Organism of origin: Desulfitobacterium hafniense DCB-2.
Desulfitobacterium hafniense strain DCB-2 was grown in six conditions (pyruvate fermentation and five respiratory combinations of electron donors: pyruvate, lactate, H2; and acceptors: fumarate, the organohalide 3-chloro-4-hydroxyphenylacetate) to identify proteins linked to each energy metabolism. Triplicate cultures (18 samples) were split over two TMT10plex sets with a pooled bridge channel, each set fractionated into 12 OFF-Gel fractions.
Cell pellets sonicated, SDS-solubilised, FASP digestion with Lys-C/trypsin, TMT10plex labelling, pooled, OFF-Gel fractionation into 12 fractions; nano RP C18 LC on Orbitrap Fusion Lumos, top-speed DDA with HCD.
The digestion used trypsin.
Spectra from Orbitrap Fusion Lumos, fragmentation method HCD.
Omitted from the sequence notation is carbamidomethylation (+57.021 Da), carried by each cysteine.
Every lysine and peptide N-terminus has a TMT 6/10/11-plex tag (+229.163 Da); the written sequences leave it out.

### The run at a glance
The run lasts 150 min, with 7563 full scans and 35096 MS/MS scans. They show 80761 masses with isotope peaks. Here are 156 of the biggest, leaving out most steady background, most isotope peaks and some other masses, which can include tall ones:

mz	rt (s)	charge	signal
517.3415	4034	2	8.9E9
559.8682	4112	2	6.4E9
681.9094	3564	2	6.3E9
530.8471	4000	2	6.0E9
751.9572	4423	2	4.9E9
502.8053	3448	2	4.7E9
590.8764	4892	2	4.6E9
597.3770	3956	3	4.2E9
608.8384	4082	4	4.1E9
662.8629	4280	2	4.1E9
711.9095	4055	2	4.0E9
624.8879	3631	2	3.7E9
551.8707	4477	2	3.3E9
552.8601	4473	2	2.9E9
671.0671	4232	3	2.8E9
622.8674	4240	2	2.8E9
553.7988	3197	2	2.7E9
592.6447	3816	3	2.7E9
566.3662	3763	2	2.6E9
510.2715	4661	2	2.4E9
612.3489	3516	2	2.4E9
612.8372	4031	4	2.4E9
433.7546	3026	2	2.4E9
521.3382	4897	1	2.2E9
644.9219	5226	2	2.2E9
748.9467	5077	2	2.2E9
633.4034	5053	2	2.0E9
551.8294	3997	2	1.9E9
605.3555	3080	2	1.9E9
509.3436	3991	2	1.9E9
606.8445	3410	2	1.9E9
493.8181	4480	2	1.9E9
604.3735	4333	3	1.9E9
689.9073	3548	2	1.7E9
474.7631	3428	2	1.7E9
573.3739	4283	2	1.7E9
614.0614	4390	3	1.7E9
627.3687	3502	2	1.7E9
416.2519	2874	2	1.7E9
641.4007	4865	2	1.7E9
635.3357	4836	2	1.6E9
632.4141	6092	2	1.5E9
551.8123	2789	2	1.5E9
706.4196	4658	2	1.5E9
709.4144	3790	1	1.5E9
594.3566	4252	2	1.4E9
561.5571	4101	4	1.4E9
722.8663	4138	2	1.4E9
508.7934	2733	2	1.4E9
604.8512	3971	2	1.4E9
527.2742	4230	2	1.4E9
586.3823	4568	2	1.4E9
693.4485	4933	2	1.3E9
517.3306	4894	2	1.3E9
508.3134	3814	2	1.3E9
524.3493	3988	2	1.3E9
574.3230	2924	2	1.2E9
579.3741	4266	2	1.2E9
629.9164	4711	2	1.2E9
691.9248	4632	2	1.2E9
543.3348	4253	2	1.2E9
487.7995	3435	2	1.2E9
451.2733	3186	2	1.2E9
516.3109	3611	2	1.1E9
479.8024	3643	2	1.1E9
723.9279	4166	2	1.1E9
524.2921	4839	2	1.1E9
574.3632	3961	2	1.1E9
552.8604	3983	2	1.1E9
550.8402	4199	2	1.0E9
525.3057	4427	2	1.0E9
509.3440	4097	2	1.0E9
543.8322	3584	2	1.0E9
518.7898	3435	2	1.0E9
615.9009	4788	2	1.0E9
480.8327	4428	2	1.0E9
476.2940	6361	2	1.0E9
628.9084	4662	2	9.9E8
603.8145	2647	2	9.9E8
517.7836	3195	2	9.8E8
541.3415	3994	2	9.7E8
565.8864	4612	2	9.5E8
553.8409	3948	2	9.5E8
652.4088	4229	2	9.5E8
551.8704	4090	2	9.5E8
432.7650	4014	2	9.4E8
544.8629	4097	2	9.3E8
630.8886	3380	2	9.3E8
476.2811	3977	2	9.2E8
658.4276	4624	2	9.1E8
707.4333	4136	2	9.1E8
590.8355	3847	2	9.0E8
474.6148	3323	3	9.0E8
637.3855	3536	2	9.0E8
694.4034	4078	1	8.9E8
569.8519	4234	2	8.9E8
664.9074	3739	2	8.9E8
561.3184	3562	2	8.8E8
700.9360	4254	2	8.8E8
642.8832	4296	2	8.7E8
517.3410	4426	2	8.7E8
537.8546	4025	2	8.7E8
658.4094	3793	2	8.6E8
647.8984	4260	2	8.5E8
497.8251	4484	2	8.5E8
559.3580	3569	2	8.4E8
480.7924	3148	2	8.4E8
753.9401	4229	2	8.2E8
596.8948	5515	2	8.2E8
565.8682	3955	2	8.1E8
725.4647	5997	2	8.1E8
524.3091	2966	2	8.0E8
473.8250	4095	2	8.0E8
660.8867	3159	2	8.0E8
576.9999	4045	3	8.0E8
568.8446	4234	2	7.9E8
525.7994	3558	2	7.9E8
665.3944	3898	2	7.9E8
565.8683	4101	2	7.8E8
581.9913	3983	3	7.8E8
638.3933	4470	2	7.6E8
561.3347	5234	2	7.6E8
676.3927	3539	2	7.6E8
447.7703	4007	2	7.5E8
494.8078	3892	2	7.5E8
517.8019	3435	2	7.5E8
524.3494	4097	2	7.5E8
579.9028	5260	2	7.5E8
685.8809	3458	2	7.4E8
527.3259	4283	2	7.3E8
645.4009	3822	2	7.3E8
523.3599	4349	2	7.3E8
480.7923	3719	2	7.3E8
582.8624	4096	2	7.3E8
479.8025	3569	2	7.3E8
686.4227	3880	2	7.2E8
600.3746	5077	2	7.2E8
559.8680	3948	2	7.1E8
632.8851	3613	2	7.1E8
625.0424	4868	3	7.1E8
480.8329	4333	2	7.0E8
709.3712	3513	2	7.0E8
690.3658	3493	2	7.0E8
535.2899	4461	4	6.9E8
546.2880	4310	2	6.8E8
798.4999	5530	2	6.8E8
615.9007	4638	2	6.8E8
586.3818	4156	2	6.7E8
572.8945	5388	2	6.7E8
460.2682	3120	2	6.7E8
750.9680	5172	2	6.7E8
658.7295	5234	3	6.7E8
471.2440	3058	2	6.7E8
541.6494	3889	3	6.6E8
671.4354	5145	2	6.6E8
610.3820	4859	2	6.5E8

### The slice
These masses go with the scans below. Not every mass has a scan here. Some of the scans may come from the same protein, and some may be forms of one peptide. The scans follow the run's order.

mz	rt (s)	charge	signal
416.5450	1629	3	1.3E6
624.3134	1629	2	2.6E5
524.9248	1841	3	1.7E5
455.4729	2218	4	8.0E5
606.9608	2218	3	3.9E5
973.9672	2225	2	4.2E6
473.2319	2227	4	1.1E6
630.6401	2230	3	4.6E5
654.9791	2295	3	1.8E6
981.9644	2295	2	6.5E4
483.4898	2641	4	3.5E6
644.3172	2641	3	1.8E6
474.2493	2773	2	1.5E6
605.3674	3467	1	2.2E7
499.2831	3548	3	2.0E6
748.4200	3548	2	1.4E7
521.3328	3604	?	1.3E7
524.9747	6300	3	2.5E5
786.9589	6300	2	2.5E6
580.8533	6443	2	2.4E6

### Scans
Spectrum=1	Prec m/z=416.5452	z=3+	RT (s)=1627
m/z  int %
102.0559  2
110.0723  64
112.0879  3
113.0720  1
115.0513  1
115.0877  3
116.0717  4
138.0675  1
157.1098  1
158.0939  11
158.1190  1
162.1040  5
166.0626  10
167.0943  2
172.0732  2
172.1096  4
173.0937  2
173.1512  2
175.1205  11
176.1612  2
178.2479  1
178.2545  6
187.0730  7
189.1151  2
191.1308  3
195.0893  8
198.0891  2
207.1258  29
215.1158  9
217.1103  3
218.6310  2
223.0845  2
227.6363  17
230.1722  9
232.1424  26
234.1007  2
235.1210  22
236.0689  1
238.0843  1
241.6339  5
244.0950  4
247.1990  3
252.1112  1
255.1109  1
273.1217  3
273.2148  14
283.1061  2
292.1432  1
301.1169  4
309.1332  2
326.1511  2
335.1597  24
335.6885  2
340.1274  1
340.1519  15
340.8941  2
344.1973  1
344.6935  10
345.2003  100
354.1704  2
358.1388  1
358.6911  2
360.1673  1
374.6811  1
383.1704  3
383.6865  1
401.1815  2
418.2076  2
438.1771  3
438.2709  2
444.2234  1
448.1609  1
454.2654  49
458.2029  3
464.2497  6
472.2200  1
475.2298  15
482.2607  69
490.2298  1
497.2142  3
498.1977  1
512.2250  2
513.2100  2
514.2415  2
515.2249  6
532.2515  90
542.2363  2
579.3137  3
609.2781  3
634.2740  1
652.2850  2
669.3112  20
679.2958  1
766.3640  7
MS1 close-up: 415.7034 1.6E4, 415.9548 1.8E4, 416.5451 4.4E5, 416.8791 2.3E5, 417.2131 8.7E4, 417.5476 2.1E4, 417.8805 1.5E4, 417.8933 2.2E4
Peak labels: 175.1205 y1; 232.1424 y2; 418.2076 y4; 475.2298 y5; 532.2515 y6; 669.3112 y7; 335.1597 y7^2; 766.3640 y8; 383.6865 y8^2; 345.2003 b1; 482.2607 b2; 241.6339 b2^2; 579.3137 b3; 358.6911 b4^2; 444.2234 b7^2; 157.1098 y1-H2O; 158.0939 y1-NH3; 215.1158 y2-NH3; 401.1815 y4-NH3; 458.2029 y5-NH3; 514.2415 y6-H2O; 515.2249 y6-NH3; 652.2850 y7-NH3; 326.1511 y7-H2O^2; 374.6811 y8-H2O^2; 464.2497 b2-H2O; 454.2654 a2; 115.0513 internal-GG; 167.0943 internal-HG-CO; 172.0732 internal-GGG; 187.0730 internal-GE; 195.0893 internal-HG; 207.1258 internal-HP-CO; 235.1210 internal-HP; 244.0950 internal-GGE; 252.1112 internal-HGG; 292.1432 internal-PHG; 301.1169 internal-GGGE; 309.1332 internal-HGGG; 102.0559 immonium E; 110.0723 immonium H; 112.0879 immonium R-NH3; 230.1722 cleaved tag
Proposed peptide: DHPHGGGEGR (confidence 99%)
From: Large ribosomal subunit protein uL2 (rplB, B8G1W9)

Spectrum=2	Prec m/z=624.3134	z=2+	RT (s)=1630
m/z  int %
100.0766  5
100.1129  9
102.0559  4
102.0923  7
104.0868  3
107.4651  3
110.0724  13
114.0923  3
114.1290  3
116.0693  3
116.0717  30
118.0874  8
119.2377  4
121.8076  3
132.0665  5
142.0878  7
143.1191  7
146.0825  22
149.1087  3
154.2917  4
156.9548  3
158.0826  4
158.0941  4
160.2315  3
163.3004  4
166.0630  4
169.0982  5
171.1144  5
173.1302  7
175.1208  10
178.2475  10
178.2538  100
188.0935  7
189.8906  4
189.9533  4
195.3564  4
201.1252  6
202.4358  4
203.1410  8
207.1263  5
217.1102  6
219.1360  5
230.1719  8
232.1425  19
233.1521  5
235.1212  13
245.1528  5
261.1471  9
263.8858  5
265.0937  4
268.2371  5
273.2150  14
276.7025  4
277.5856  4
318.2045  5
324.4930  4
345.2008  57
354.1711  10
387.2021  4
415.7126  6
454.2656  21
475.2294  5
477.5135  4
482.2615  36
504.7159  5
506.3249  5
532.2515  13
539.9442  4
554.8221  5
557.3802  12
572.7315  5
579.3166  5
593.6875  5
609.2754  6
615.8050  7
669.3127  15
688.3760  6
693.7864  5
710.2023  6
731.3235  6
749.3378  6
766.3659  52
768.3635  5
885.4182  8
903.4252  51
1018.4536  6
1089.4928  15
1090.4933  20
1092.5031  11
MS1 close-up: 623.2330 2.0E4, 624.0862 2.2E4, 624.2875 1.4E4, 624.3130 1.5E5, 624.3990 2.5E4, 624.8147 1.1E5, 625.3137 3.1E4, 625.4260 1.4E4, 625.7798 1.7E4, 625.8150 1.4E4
The same neutral mass as scan 1, at another charge and at about the same time. Shared peaks include scan 1's b2, b3, y1, y2, y5, y6, y7 and y8.
Peak labels: 175.1208 y1; 232.1425 y2; 475.2294 y5; 532.2515 y6; 669.3127 y7; 766.3659 y8; 903.4252 y9; 345.2008 b1; 482.2615 b2; 579.3166 b3; 387.2021 b5^2; 415.7126 b6^2; 158.0941 y1-NH3; 749.3378 y8-NH3; 885.4182 y9-H2O; 454.2656 a2; 615.8050 p-NH3^2; 102.0559 immonium E; 110.0724 immonium H; 230.1719 cleaved tag
Proposed peptide: DHPHGGGEGR (confidence 99%)
From: Large ribosomal subunit protein uL2 (rplB, B8G1W9)

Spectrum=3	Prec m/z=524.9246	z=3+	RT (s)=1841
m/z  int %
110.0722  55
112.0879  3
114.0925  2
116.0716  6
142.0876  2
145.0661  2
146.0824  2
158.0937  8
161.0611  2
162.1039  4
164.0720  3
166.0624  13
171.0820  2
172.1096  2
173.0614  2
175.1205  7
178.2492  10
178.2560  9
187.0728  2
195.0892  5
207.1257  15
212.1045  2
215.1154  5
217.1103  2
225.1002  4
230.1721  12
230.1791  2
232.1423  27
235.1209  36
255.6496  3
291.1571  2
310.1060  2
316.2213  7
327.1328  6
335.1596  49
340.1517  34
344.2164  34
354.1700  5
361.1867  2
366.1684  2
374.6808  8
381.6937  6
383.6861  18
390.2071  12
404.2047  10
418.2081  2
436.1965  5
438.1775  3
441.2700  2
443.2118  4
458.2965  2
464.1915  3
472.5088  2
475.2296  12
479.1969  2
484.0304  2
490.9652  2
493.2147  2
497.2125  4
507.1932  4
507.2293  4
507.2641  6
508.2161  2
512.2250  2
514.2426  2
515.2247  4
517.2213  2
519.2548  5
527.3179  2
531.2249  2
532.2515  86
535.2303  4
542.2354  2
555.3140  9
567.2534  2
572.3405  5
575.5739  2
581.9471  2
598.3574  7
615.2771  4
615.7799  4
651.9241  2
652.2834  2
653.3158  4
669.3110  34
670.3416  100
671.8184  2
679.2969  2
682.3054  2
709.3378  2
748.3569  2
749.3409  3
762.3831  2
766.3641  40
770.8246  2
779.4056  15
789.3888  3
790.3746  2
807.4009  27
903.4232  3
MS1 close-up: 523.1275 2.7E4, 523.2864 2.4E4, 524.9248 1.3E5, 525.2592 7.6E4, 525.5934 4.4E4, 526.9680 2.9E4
Against scan 1, this peptide measures about 325.14 Da heavier. The peaks in common include that scan's y2, y4, y5, y6, y7, y7^2, y8 and y8^2. Moved by the same mass, divided by the ion's charge: that scan's b1 to 670.3416 (b4 here), b2 to 807.4009 (b5 here), b2^2 to 404.2047 (b5^2 here).
Peak labels: 175.1205 y1; 232.1423 y2; 361.1867 y3; 418.2081 y4; 475.2296 y5; 532.2515 y6; 669.3110 y7; 335.1596 y7^2; 766.3641 y8; 383.6861 y8^2; 903.4232 y9; 615.2771 y12^2; 344.2164 b1; 441.2700 b2; 555.3140 b3; 670.3416 b4; 807.4009 b5; 404.2047 b5^2; 158.0937 y1-NH3; 215.1154 y2-NH3; 514.2426 y6-H2O; 515.2247 y6-NH3; 652.2834 y7-NH3; 748.3569 y8-H2O; 749.3409 y8-NH3; 374.6808 y8-H2O^2; 443.2118 y9-H2O^2; 653.3158 b4-NH3; 789.3888 b5-H2O; 790.3746 b5-NH3; 316.2213 a1; 527.3179 a3; 779.4056 a5; 519.2548 p-NH3^3; 187.0728 internal-GE; 195.0892 internal-HG; 207.1257 internal-HP-CO; 212.1045 internal-PN; 235.1209 internal-HP; 327.1328 internal-PND; 464.1915 internal-PNDH; 535.2303 internal-PHGGGE; 110.0722 immonium H; 112.0879 immonium R-NH3; 230.1721 cleaved tag; 615.7799 y12^2 13C
Proposed peptide: NPNDHPHGGGEGR (confidence 99%)
From: Large ribosomal subunit protein uL2 (rplB, B8G1W9)

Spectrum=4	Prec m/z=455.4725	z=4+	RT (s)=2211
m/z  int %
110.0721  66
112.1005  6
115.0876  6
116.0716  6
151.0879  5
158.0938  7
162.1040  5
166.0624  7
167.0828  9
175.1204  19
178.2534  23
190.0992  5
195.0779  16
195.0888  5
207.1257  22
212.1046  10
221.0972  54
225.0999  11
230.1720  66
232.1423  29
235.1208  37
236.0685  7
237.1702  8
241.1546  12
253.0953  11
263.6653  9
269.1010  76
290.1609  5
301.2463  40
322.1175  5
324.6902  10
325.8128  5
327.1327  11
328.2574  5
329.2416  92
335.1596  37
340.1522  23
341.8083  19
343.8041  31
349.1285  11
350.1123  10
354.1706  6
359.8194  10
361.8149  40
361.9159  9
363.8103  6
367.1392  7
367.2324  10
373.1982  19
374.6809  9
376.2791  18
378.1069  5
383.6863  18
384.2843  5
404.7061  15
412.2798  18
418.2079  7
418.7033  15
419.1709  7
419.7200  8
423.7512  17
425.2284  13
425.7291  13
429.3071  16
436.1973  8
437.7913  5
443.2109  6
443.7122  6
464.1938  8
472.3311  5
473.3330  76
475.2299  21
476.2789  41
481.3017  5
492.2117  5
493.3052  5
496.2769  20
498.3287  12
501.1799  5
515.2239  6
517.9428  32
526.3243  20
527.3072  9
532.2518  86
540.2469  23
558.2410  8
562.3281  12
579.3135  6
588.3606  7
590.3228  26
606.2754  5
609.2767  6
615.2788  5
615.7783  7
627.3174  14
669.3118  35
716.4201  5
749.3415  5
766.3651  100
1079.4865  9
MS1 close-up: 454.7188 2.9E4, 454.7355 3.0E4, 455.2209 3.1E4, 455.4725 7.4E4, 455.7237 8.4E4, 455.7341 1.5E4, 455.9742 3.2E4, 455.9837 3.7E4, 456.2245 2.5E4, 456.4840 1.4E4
Relative to scan 3, the neutral mass is about 246.11 Da heavier. Shared peaks include scan 3's y4, y5, y6, y7, y7^2, y8, y8^2 and y12^2. Moved by the same mass: that scan's b1 to 590.3228 (b3 here).
Peak labels: 175.1204 y1; 232.1423 y2; 418.2079 y4; 475.2299 y5; 532.2518 y6; 669.3118 y7; 335.1596 y7^2; 766.3651 y8; 383.6863 y8^2; 340.1522 y10^3; 615.2788 y12^2; 329.2416 b1; 476.2789 b2; 590.3228 b3; 158.0938 y1-NH3; 515.2239 y6-NH3; 749.3415 y8-NH3; 374.6809 y8-H2O^2; 443.2109 y9-H2O^2; 558.2410 y11-NH3^2; 606.2754 y12-H2O^2; 412.2798 b2-CH4SO; 526.3243 b3-CH4SO; 301.2463 a1; 562.3281 a3; 327.1327 internal-PND; 367.1392 internal-NDH; 464.1938 internal-PNDH; 110.0721 immonium H; 230.1720 cleaved tag; 443.7122 y9-H2O^2 13C; 615.7783 y12^2 13C
Proposed peptide: VM[+15.9949]NPNDHPHGGGEGR (confidence 99%)
From: Large ribosomal subunit protein uL2 (rplB, B8G1W9)

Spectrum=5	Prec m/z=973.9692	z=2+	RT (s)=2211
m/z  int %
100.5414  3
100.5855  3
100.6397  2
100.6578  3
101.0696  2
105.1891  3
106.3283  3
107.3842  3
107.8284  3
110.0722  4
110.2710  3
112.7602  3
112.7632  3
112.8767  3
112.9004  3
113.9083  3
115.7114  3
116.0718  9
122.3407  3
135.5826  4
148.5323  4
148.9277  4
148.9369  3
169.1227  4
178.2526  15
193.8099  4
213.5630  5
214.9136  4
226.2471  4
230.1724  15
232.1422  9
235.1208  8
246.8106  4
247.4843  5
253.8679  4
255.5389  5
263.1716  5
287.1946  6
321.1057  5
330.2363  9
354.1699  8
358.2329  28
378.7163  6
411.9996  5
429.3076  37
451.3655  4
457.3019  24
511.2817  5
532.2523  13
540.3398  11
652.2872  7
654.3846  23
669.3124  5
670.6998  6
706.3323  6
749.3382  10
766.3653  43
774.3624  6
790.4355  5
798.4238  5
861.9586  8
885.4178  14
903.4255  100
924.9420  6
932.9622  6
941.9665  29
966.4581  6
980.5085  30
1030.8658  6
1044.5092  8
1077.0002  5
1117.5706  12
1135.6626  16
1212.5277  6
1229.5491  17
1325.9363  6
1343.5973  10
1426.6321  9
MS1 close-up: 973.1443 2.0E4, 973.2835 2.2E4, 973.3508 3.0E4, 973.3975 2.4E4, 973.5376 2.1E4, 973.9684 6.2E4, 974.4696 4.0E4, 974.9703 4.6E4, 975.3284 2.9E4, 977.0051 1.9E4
Relative to scan 4, the neutral mass is about 128.06 Da heavier. Shared peaks include that scan's y2, y6, y7 and y8. Shifted by that mass: scan 4's b1 to 457.3019 (b3 here).
Peak labels: 232.1422 y2; 532.2523 y6; 669.3124 y7; 766.3653 y8; 903.4255 y9; 1229.5491 y12; 1343.5973 y13; 287.1946 b1; 358.2329 b2; 457.3019 b3; 1044.5092 b8; 652.2872 y7-NH3; 749.3382 y8-NH3; 885.4178 y9-H2O; 1212.5277 y12-NH3; 1426.6321 y14-CH4SO; 540.3398 b4-CH4SO; 654.3846 b5-CH4SO; 980.5085 b8-CH4SO; 1117.5706 b9-CH4SO; 330.2363 a2; 429.3076 a3; 941.9665 p-CH4SO^2; 235.1208 internal-HP; 110.0722 immonium H; 230.1724 cleaved tag
Proposed peptide: GAVM[+15.9949]NPNDHPHGGGEGR (confidence 99%)
From: Large ribosomal subunit protein uL2 (rplB, B8G1W9)

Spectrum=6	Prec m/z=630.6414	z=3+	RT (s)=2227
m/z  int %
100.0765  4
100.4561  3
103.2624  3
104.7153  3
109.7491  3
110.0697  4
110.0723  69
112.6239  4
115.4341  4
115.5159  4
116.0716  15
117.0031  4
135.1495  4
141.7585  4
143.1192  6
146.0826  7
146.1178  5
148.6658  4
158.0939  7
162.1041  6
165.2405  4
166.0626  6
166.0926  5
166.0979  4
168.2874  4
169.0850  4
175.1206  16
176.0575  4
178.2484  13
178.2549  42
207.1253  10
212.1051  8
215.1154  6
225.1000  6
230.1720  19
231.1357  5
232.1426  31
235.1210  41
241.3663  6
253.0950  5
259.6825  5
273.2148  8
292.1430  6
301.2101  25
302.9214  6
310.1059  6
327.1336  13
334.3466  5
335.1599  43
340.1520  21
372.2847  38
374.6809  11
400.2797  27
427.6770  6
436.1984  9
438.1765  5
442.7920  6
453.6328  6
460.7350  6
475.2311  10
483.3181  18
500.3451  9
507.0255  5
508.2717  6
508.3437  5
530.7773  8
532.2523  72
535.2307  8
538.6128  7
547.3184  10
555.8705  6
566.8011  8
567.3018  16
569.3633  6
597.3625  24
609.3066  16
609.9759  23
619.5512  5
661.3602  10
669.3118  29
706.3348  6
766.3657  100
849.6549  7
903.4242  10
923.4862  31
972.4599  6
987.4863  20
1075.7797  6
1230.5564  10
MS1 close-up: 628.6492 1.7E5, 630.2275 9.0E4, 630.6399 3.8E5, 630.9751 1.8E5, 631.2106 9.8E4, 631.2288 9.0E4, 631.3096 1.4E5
Compared with scan 5, this peptide measures about 57.02 Da lighter. The peaks in common include scan 5's y2, y6, y7, y8 and y9. Moved by the same mass: scan 5's b2 to 301.2101 (b1 here), b3 to 400.2797 (b2 here), b8 to 987.4863 (b7 here).
Peak labels: 175.1206 y1; 232.1426 y2; 475.2311 y5; 532.2523 y6; 669.3118 y7; 335.1599 y7^2; 766.3657 y8; 903.4242 y9; 301.2101 b1; 400.2797 b2; 547.3184 b3; 661.3602 b4; 987.4863 b7; 158.0939 y1-NH3; 215.1154 y2-NH3; 374.6809 y8-H2O^2; 483.3181 b3-CH4SO; 597.3625 b4-CH4SO; 923.4862 b7-CH4SO; 273.2148 a1; 372.2847 a2; 609.3066 p-CH4SO^3; 207.1253 internal-HP-CO; 212.1051 internal-NP; 225.1000 internal-DH-CO; 235.1210 internal-HP; 253.0950 internal-DH; 292.1430 internal-PHG; 327.1336 internal-PND; 535.2307 internal-PHGGGE; 110.0723 immonium H; 230.1720 cleaved tag
Proposed peptide: AVM[+15.9949]NPNDHPHGGGEGR (confidence 99%)
From: Large ribosomal subunit protein uL2 (rplB, B8G1W9)

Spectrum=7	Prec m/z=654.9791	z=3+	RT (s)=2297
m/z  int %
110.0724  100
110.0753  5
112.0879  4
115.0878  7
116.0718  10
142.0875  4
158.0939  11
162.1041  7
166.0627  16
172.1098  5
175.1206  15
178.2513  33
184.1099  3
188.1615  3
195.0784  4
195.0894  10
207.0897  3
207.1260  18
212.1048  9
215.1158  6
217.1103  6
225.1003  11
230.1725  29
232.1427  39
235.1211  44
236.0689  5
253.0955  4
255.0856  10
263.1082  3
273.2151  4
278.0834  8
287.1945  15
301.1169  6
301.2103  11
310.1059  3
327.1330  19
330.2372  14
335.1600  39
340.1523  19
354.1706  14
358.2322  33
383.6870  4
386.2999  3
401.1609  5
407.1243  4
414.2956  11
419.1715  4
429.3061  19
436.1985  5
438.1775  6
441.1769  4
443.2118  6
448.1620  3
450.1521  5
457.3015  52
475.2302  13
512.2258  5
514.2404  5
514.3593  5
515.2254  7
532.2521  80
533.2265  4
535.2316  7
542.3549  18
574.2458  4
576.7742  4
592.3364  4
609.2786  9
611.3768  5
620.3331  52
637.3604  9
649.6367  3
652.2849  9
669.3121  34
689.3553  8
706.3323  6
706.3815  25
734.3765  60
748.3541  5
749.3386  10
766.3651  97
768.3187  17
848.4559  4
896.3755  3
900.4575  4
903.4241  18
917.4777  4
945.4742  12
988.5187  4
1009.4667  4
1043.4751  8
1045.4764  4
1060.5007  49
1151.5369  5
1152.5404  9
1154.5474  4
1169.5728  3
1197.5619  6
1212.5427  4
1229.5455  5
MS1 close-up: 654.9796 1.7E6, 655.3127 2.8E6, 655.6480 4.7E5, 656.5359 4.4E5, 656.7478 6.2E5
Relative to scan 5, this peptide measures about 15.99 Da heavier. Shared peaks include scan 5's b2, b3, y2, y6, y7, y8, y9 and y12. Shifted by that mass: scan 5's b8 to 1060.5007.
Peak labels: 175.1206 y1; 232.1427 y2; 475.2302 y5; 532.2521 y6; 669.3121 y7; 335.1600 y7^2; 766.3651 y8; 383.6870 y8^2; 903.4241 y9; 1229.5455 y12; 287.1945 b1; 358.2322 b2; 457.3015 b3; 620.3331 b4; 734.3765 b5; 945.4742 b7; 1060.5007 b8; 1197.5619 b9; 158.0939 y1-NH3; 215.1158 y2-NH3; 514.2404 y6-H2O; 515.2254 y6-NH3; 652.2849 y7-NH3; 748.3541 y8-H2O; 749.3386 y8-NH3; 443.2118 y9-H2O^2; 1043.4751 b8-NH3; 330.2372 a2; 429.3061 a3; 592.3364 a4; 706.3815 a5; 917.4777 a7; 1169.5728 a9; 184.1099 internal-NP-CO; 195.0894 internal-HG; 207.1260 internal-HP-CO; 212.1048 internal-NP; 225.1003 internal-DH-CO; 235.1211 internal-HP; 253.0955 internal-DH; 263.1082 internal-VM[+31.9898]; 278.0834 internal-M[+31.9898]N; 301.1169 internal-GGGE; 327.1330 internal-PND; 441.1769 internal-NPND; 535.2316 internal-PHGGGE; 110.0724 immonium H; 112.0879 immonium R-NH3; 230.1725 cleaved tag
Proposed peptide: GAVM[+31.9898]NPNDHPHGGGEGR (confidence 90%)
From: Large ribosomal subunit protein uL2 (rplB, B8G1W9)

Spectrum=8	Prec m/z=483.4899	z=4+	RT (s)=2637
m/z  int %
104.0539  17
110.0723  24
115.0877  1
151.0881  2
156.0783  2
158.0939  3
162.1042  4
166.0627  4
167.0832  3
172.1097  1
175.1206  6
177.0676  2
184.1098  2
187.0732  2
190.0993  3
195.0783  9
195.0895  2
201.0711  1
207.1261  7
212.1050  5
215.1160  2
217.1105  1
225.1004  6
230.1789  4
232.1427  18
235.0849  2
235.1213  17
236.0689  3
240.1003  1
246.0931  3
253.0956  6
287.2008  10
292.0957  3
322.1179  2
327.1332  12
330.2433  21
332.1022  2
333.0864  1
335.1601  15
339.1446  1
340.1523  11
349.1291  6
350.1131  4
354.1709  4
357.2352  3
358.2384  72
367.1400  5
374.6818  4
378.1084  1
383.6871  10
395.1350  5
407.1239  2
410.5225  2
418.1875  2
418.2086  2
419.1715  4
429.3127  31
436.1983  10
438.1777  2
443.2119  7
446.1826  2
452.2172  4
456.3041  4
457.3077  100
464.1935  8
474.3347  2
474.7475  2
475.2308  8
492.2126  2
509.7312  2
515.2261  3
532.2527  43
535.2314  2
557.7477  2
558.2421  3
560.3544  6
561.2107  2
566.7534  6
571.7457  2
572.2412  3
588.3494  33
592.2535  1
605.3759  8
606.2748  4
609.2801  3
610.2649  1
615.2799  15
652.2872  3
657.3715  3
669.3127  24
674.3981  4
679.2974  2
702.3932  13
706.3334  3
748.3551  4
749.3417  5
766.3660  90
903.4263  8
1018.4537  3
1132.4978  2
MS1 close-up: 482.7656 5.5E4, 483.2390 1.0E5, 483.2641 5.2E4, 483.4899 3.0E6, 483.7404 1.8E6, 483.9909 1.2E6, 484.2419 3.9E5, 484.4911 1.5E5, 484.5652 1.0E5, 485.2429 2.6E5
Against scan 5, the neutral mass is about 15.99 Da lighter. Shared peaks include that scan's y2, y6, y7, y8 and y9.
Peak labels: 175.1206 y1; 232.1427 y2; 418.2086 y4; 475.2308 y5; 532.2527 y6; 669.3127 y7; 335.1601 y7^2; 766.3660 y8; 383.6871 y8^2; 903.4263 y9; 452.2172 y9^2; 1018.4537 y10; 509.7312 y10^2; 340.1523 y10^3; 1132.4978 y11; 566.7534 y11^2; 615.2799 y12^2; 410.5225 y12^3; 492.2126 y14^3; 588.3494 b4; 702.3932 b5; 158.0939 y1-NH3; 215.1160 y2-NH3; 515.2261 y6-NH3; 652.2872 y7-NH3; 748.3551 y8-H2O; 749.3417 y8-NH3; 374.6818 y8-H2O^2; 443.2119 y9-H2O^2; 557.7477 y11-H2O^2; 558.2421 y11-NH3^2; 606.2748 y12-H2O^2; 184.1098 internal-NP-CO; 187.0732 internal-GE; 195.0895 internal-HG; 207.1261 internal-HP-CO; 212.1050 internal-NP; 225.1004 internal-DH-CO; 235.1213 internal-HP; 246.0931 internal-MN; 253.0956 internal-DH; 327.1332 internal-PND; 367.1400 internal-NDH; 464.1935 internal-PNDH; 535.2314 internal-PHGGGE; 104.0539 immonium M; 110.0723 immonium H
Proposed peptide: GAVMNPNDHPHGGGEGR (confidence 99%)
From: Large ribosomal subunit protein uL2 (rplB, B8G1W9)

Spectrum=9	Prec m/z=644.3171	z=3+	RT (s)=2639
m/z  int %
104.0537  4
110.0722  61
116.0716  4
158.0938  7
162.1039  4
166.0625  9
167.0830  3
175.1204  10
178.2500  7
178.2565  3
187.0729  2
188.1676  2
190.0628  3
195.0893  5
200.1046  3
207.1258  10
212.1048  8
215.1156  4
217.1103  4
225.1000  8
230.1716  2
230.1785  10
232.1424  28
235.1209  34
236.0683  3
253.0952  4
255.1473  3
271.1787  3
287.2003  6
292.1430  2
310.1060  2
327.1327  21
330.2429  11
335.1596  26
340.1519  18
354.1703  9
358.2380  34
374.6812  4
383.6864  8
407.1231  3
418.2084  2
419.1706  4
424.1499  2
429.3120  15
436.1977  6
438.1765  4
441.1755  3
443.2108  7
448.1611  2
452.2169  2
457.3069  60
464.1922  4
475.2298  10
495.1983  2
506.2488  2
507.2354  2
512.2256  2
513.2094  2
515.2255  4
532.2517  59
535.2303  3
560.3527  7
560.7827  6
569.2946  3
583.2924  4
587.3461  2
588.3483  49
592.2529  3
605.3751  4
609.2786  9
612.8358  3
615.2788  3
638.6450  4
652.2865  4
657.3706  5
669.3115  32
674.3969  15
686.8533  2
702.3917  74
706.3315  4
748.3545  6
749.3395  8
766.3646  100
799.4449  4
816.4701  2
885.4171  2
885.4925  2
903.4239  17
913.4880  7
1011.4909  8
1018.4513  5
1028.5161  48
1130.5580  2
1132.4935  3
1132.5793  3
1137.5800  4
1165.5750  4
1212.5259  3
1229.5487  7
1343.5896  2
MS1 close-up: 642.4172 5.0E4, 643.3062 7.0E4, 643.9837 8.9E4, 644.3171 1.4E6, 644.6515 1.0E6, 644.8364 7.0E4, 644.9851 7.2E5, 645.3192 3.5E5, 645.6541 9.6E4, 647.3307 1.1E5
The same neutral mass as scan 8, at another charge and at about the same time. Recurring here: that scan's y7^2, y8, y8^2, y9, y9^2, y10, y11 and y12^2.
Peak labels: 175.1204 y1; 232.1424 y2; 418.2084 y4; 475.2298 y5; 532.2517 y6; 669.3115 y7; 335.1596 y7^2; 766.3646 y8; 383.6864 y8^2; 903.4239 y9; 452.2169 y9^2; 1018.4513 y10; 1132.4935 y11; 1229.5487 y12; 615.2788 y12^2; 1343.5896 y13; 457.3069 b3; 588.3483 b4; 702.3917 b5; 799.4449 b6; 913.4880 b7; 1028.5161 b8; 1165.5750 b9; 583.2924 b9^2; 158.0938 y1-NH3; 215.1156 y2-NH3; 515.2255 y6-NH3; 652.2865 y7-NH3; 748.3545 y8-H2O; 749.3395 y8-NH3; 374.6812 y8-H2O^2; 885.4171 y9-H2O; 443.2108 y9-H2O^2; 1212.5259 y12-NH3; 1011.4909 b8-NH3; 429.3120 a3; 885.4925 a7; 1137.5800 a9; 638.6450 p-NH3^3; 187.0729 internal-GE; 195.0893 internal-HG; 207.1258 internal-HP-CO; 212.1048 internal-NP; 225.1000 internal-DH-CO; 235.1209 internal-HP; 253.0952 internal-DH; 292.1430 internal-PHG; 327.1327 internal-PND; 441.1755 internal-NPND; 464.1922 internal-PNDH; 535.2303 internal-PHGGGE; 104.0537 immonium M; 110.0722 immonium H; 230.1716 cleaved tag
Proposed peptide: GAVMNPNDHPHGGGEGR (confidence 99%)
From: Large ribosomal subunit protein uL2 (rplB, B8G1W9)

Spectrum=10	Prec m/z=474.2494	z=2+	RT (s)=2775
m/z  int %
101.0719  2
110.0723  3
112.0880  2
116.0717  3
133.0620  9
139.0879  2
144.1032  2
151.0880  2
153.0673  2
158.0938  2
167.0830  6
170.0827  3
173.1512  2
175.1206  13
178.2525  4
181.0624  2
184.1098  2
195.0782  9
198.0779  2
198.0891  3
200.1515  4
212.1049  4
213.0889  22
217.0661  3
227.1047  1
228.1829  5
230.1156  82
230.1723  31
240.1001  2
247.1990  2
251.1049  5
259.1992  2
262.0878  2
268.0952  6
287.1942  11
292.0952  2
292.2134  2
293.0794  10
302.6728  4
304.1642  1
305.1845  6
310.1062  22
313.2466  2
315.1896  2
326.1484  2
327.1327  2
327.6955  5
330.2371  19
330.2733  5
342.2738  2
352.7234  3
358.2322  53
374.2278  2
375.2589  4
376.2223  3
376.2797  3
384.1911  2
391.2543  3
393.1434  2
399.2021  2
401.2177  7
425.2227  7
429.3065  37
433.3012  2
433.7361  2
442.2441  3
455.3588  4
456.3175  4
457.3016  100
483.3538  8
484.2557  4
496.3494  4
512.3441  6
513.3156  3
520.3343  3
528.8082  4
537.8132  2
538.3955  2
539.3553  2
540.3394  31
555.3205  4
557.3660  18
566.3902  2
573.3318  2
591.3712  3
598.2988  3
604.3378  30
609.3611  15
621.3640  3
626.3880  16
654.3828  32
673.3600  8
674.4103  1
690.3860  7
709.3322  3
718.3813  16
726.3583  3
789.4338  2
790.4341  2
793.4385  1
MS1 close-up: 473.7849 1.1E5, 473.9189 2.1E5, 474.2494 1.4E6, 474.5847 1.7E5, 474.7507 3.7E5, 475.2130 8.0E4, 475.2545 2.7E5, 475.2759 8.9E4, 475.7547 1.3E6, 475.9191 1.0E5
Against scan 5, the neutral mass is about 999.44 Da lighter. The peaks in common include scan 5's b1, b2 and b3. Moved by the same mass: scan 5's y12 to 230.1156 (y2 here).
Peak labels: 133.0620 y1; 230.1156 y2; 287.1942 b1; 358.2322 b2; 457.3016 b3; 604.3378 b4; 718.3813 b5; 212.1049 y2-H2O; 213.0889 y2-NH3; 326.1484 y3-H2O; 327.1327 y3-NH3; 540.3394 b4-CH4SO; 654.3828 b5-CH4SO; 259.1992 a1; 330.2371 a2; 429.3065 a3; 690.3860 a5; 262.0878 internal-M[+15.9949]N; 230.1723 cleaved tag
Proposed peptide: GAVM[+15.9949]NPN (confidence 99%)
From: Large ribosomal subunit protein uL2 (rplB, B8G1W9)

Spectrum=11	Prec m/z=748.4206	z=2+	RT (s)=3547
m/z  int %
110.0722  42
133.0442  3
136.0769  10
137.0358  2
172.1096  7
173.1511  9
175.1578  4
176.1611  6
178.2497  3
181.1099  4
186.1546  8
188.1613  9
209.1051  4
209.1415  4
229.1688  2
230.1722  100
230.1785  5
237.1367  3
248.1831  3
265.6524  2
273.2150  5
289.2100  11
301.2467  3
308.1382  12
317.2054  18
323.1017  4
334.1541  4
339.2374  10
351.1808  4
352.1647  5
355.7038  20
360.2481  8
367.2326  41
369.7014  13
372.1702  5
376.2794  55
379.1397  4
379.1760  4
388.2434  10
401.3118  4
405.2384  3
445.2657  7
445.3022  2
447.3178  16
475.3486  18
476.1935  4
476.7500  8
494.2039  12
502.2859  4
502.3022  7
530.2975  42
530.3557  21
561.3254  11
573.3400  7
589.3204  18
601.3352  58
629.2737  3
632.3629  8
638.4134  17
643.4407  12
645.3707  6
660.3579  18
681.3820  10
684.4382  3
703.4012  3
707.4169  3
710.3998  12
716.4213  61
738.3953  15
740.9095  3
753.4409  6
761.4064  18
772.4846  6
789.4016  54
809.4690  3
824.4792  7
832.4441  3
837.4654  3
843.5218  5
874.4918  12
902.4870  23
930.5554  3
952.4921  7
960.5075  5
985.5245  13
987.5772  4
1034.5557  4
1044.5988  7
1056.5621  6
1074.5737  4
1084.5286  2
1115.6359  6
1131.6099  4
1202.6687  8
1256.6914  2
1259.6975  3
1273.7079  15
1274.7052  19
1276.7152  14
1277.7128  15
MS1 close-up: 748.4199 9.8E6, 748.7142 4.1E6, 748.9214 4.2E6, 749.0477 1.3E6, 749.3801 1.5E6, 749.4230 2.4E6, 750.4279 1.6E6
Peak labels: 376.2794 y1; 447.3178 y2; 317.2054 b1; 388.2434 b2; 445.2657 b3; 502.2859 b4; 589.3204 b5; 660.3579 b6; 789.4016 b7; 902.4870 b8; 530.3557 y3-CH4SO; 643.4407 y4-CH4SO; 772.4846 y5-CH4SO; 843.5218 y6-CH4SO; 930.5554 y7-CH4SO; 987.5772 y8-CH4SO; 1034.5557 y8-NH3; 1044.5988 y9-CH4SO; 1115.6359 y10-CH4SO; 985.5245 b9-CH4SO; 1056.5621 b10-CH4SO; 289.2100 a1; 360.2481 a2; 561.3254 a5; 632.3629 a6; 761.4064 a7; 874.4918 a8; 716.4213 p-CH4SO^2; 230.1722 cleaved tag
Proposed peptide: SAGGSAQ[+0.9840]LM[+15.9949]AK (confidence 99%)
From: Large ribosomal subunit protein uL2 (rplB, B8G1W9)

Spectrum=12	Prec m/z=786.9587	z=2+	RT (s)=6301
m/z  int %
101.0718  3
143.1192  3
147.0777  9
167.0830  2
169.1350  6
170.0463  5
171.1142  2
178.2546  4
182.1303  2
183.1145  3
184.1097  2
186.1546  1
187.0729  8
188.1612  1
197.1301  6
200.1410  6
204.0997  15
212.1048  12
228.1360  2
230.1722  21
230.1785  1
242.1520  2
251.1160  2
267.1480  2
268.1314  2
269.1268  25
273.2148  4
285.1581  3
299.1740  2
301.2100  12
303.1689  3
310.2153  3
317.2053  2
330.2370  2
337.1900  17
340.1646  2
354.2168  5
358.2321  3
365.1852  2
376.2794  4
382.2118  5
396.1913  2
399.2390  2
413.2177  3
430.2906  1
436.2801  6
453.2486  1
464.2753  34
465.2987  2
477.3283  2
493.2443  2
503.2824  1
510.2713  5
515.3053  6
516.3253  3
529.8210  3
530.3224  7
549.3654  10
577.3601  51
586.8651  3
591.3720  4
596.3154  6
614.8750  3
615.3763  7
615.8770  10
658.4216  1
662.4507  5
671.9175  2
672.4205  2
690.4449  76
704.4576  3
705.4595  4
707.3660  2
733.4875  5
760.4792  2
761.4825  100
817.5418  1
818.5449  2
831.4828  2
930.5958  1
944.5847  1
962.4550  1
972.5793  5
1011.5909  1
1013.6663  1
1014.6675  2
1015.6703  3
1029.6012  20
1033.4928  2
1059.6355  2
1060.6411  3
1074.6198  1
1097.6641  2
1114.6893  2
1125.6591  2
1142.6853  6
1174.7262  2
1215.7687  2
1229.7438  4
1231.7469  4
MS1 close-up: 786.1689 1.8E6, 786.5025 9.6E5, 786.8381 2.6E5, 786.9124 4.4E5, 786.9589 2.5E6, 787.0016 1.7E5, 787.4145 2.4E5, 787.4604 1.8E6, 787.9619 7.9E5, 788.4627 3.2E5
Peak labels: 147.0777 y1; 204.0997 y2; 303.1689 y3; 301.2100 b1; 464.2753 b2; 577.3601 b3; 690.4449 b4; 761.4825 b5; 972.5793 b7; 1029.6012 b8; 1142.6853 b9; 187.0729 y2-NH3; 285.1581 y3-H2O; 413.2177 y4-H2O; 1011.5909 b8-H2O; 1125.6591 b9-NH3; 273.2148 a1; 436.2801 a2; 549.3654 a3; 662.4507 a4; 733.4875 a5; 944.5847 a7; 1114.6893 a9; 143.1192 internal-GL-CO; 171.1142 internal-GL; 184.1097 internal-PN-CO; 200.1410 internal-QV-CO; 212.1048 internal-PN; 228.1360 internal-QV; 242.1520 internal-LQ; 269.1268 internal-PNG; 299.1740 internal-GLQ; 340.1646 internal-APNG; 382.2118 internal-PNGL; 510.2713 internal-PNGLQ; 101.0718 immonium Q; 230.1722 cleaved tag
Proposed peptide: AYILAPNGLQVGQ (confidence 99%)
From: Large ribosomal subunit protein uL2 (rplB, B8G1W9)

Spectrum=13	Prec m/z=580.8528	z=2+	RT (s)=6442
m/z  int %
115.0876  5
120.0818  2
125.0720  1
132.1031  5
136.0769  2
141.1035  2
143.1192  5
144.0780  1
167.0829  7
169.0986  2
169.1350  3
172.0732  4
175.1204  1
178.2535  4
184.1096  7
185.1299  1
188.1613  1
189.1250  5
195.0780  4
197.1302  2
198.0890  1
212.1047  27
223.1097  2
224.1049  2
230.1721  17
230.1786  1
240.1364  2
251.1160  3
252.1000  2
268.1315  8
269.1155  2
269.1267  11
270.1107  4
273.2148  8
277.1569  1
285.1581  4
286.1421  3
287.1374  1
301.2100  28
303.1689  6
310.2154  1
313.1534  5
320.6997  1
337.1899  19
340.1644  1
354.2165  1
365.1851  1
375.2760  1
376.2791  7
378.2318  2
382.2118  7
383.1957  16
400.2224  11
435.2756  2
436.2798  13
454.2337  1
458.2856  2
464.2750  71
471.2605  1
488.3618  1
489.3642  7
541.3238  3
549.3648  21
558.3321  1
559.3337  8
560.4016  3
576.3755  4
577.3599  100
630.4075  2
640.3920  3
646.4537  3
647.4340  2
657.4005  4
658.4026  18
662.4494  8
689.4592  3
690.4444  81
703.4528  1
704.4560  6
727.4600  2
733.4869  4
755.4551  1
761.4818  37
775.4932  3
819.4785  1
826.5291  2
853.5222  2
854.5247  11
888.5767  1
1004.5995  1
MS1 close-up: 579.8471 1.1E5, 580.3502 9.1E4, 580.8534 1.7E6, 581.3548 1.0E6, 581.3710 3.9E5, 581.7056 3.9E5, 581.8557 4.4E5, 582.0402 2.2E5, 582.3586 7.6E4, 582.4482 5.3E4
Relative to scan 12, the neutral mass is about 412.21 Da lighter. Shared peaks include scan 12's b1, b2, b3, b4 and b5.
Peak labels: 132.1031 y1; 189.1250 y2; 303.1689 y3; 400.2224 y4; 471.2605 y5; 301.2100 b1; 464.2750 b2; 577.3599 b3; 690.4444 b4; 761.4818 b5; 285.1581 y3-H2O; 286.1421 y3-NH3; 382.2118 y4-H2O; 383.1957 y4-NH3; 454.2337 y5-NH3; 273.2148 a1; 436.2798 a2; 549.3648 a3; 662.4494 a4; 733.4869 a5; 141.1035 internal-AP-CO; 144.0780 internal-NG-CO; 169.0986 internal-AP; 172.0732 internal-NG; 184.1096 internal-PN-CO; 185.1299 internal-LA; 212.1047 internal-PN; 269.1267 internal-PNG; 277.1569 internal-YI; 340.1644 internal-APNG; 136.0769 immonium Y; 230.1721 cleaved tag
Proposed peptide: AYILAPNGL (confidence 99%)
From: Large ribosomal subunit protein uL2 (rplB, B8G1W9)

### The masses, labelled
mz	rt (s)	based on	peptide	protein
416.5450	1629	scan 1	DHPHGGGEGR	rplB
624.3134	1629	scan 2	DHPHGGGEGR	rplB
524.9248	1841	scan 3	NPNDHPHGGGEGR	rplB
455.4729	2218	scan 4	VM[+15.9949]NPNDHPHGGGEGR	rplB
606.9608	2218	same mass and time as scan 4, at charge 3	VM[+15.9949]NPNDHPHGGGEGR	rplB
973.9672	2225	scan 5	GAVM[+15.9949]NPNDHPHGGGEGR	rplB
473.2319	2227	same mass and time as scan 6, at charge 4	AVM[+15.9949]NPNDHPHGGGEGR	rplB
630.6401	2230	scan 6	AVM[+15.9949]NPNDHPHGGGEGR	rplB
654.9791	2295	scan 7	GAVM[+31.9898]NPNDHPHGGGEGR	rplB
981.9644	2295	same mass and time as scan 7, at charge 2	GAVM[+31.9898]NPNDHPHGGGEGR	rplB
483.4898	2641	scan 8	GAVMNPNDHPHGGGEGR	rplB
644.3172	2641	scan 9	GAVMNPNDHPHGGGEGR	rplB
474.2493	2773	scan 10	GAVM[+15.9949]NPN	rplB
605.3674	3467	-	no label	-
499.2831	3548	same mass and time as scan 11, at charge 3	SAGGSAQ[+0.9840]LM[+15.9949]AK	rplB
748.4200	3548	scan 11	SAGGSAQ[+0.9840]LM[+15.9949]AK	rplB
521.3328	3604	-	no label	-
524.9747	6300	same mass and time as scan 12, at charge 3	AYILAPNGLQVGQ	rplB
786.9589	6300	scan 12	AYILAPNGLQVGQ	rplB
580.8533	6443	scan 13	AYILAPNGL	rplB

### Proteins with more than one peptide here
- Scans 1, 2, 3, 4, 5, 6, 7, 8, 9, 10, 11, 12 and 13: 9 peptides of Large ribosomal subunit protein uL2 (rplB, B8G1W9). These scans cover residues 102-114, 157-167 and 222-238 of its 276 residues.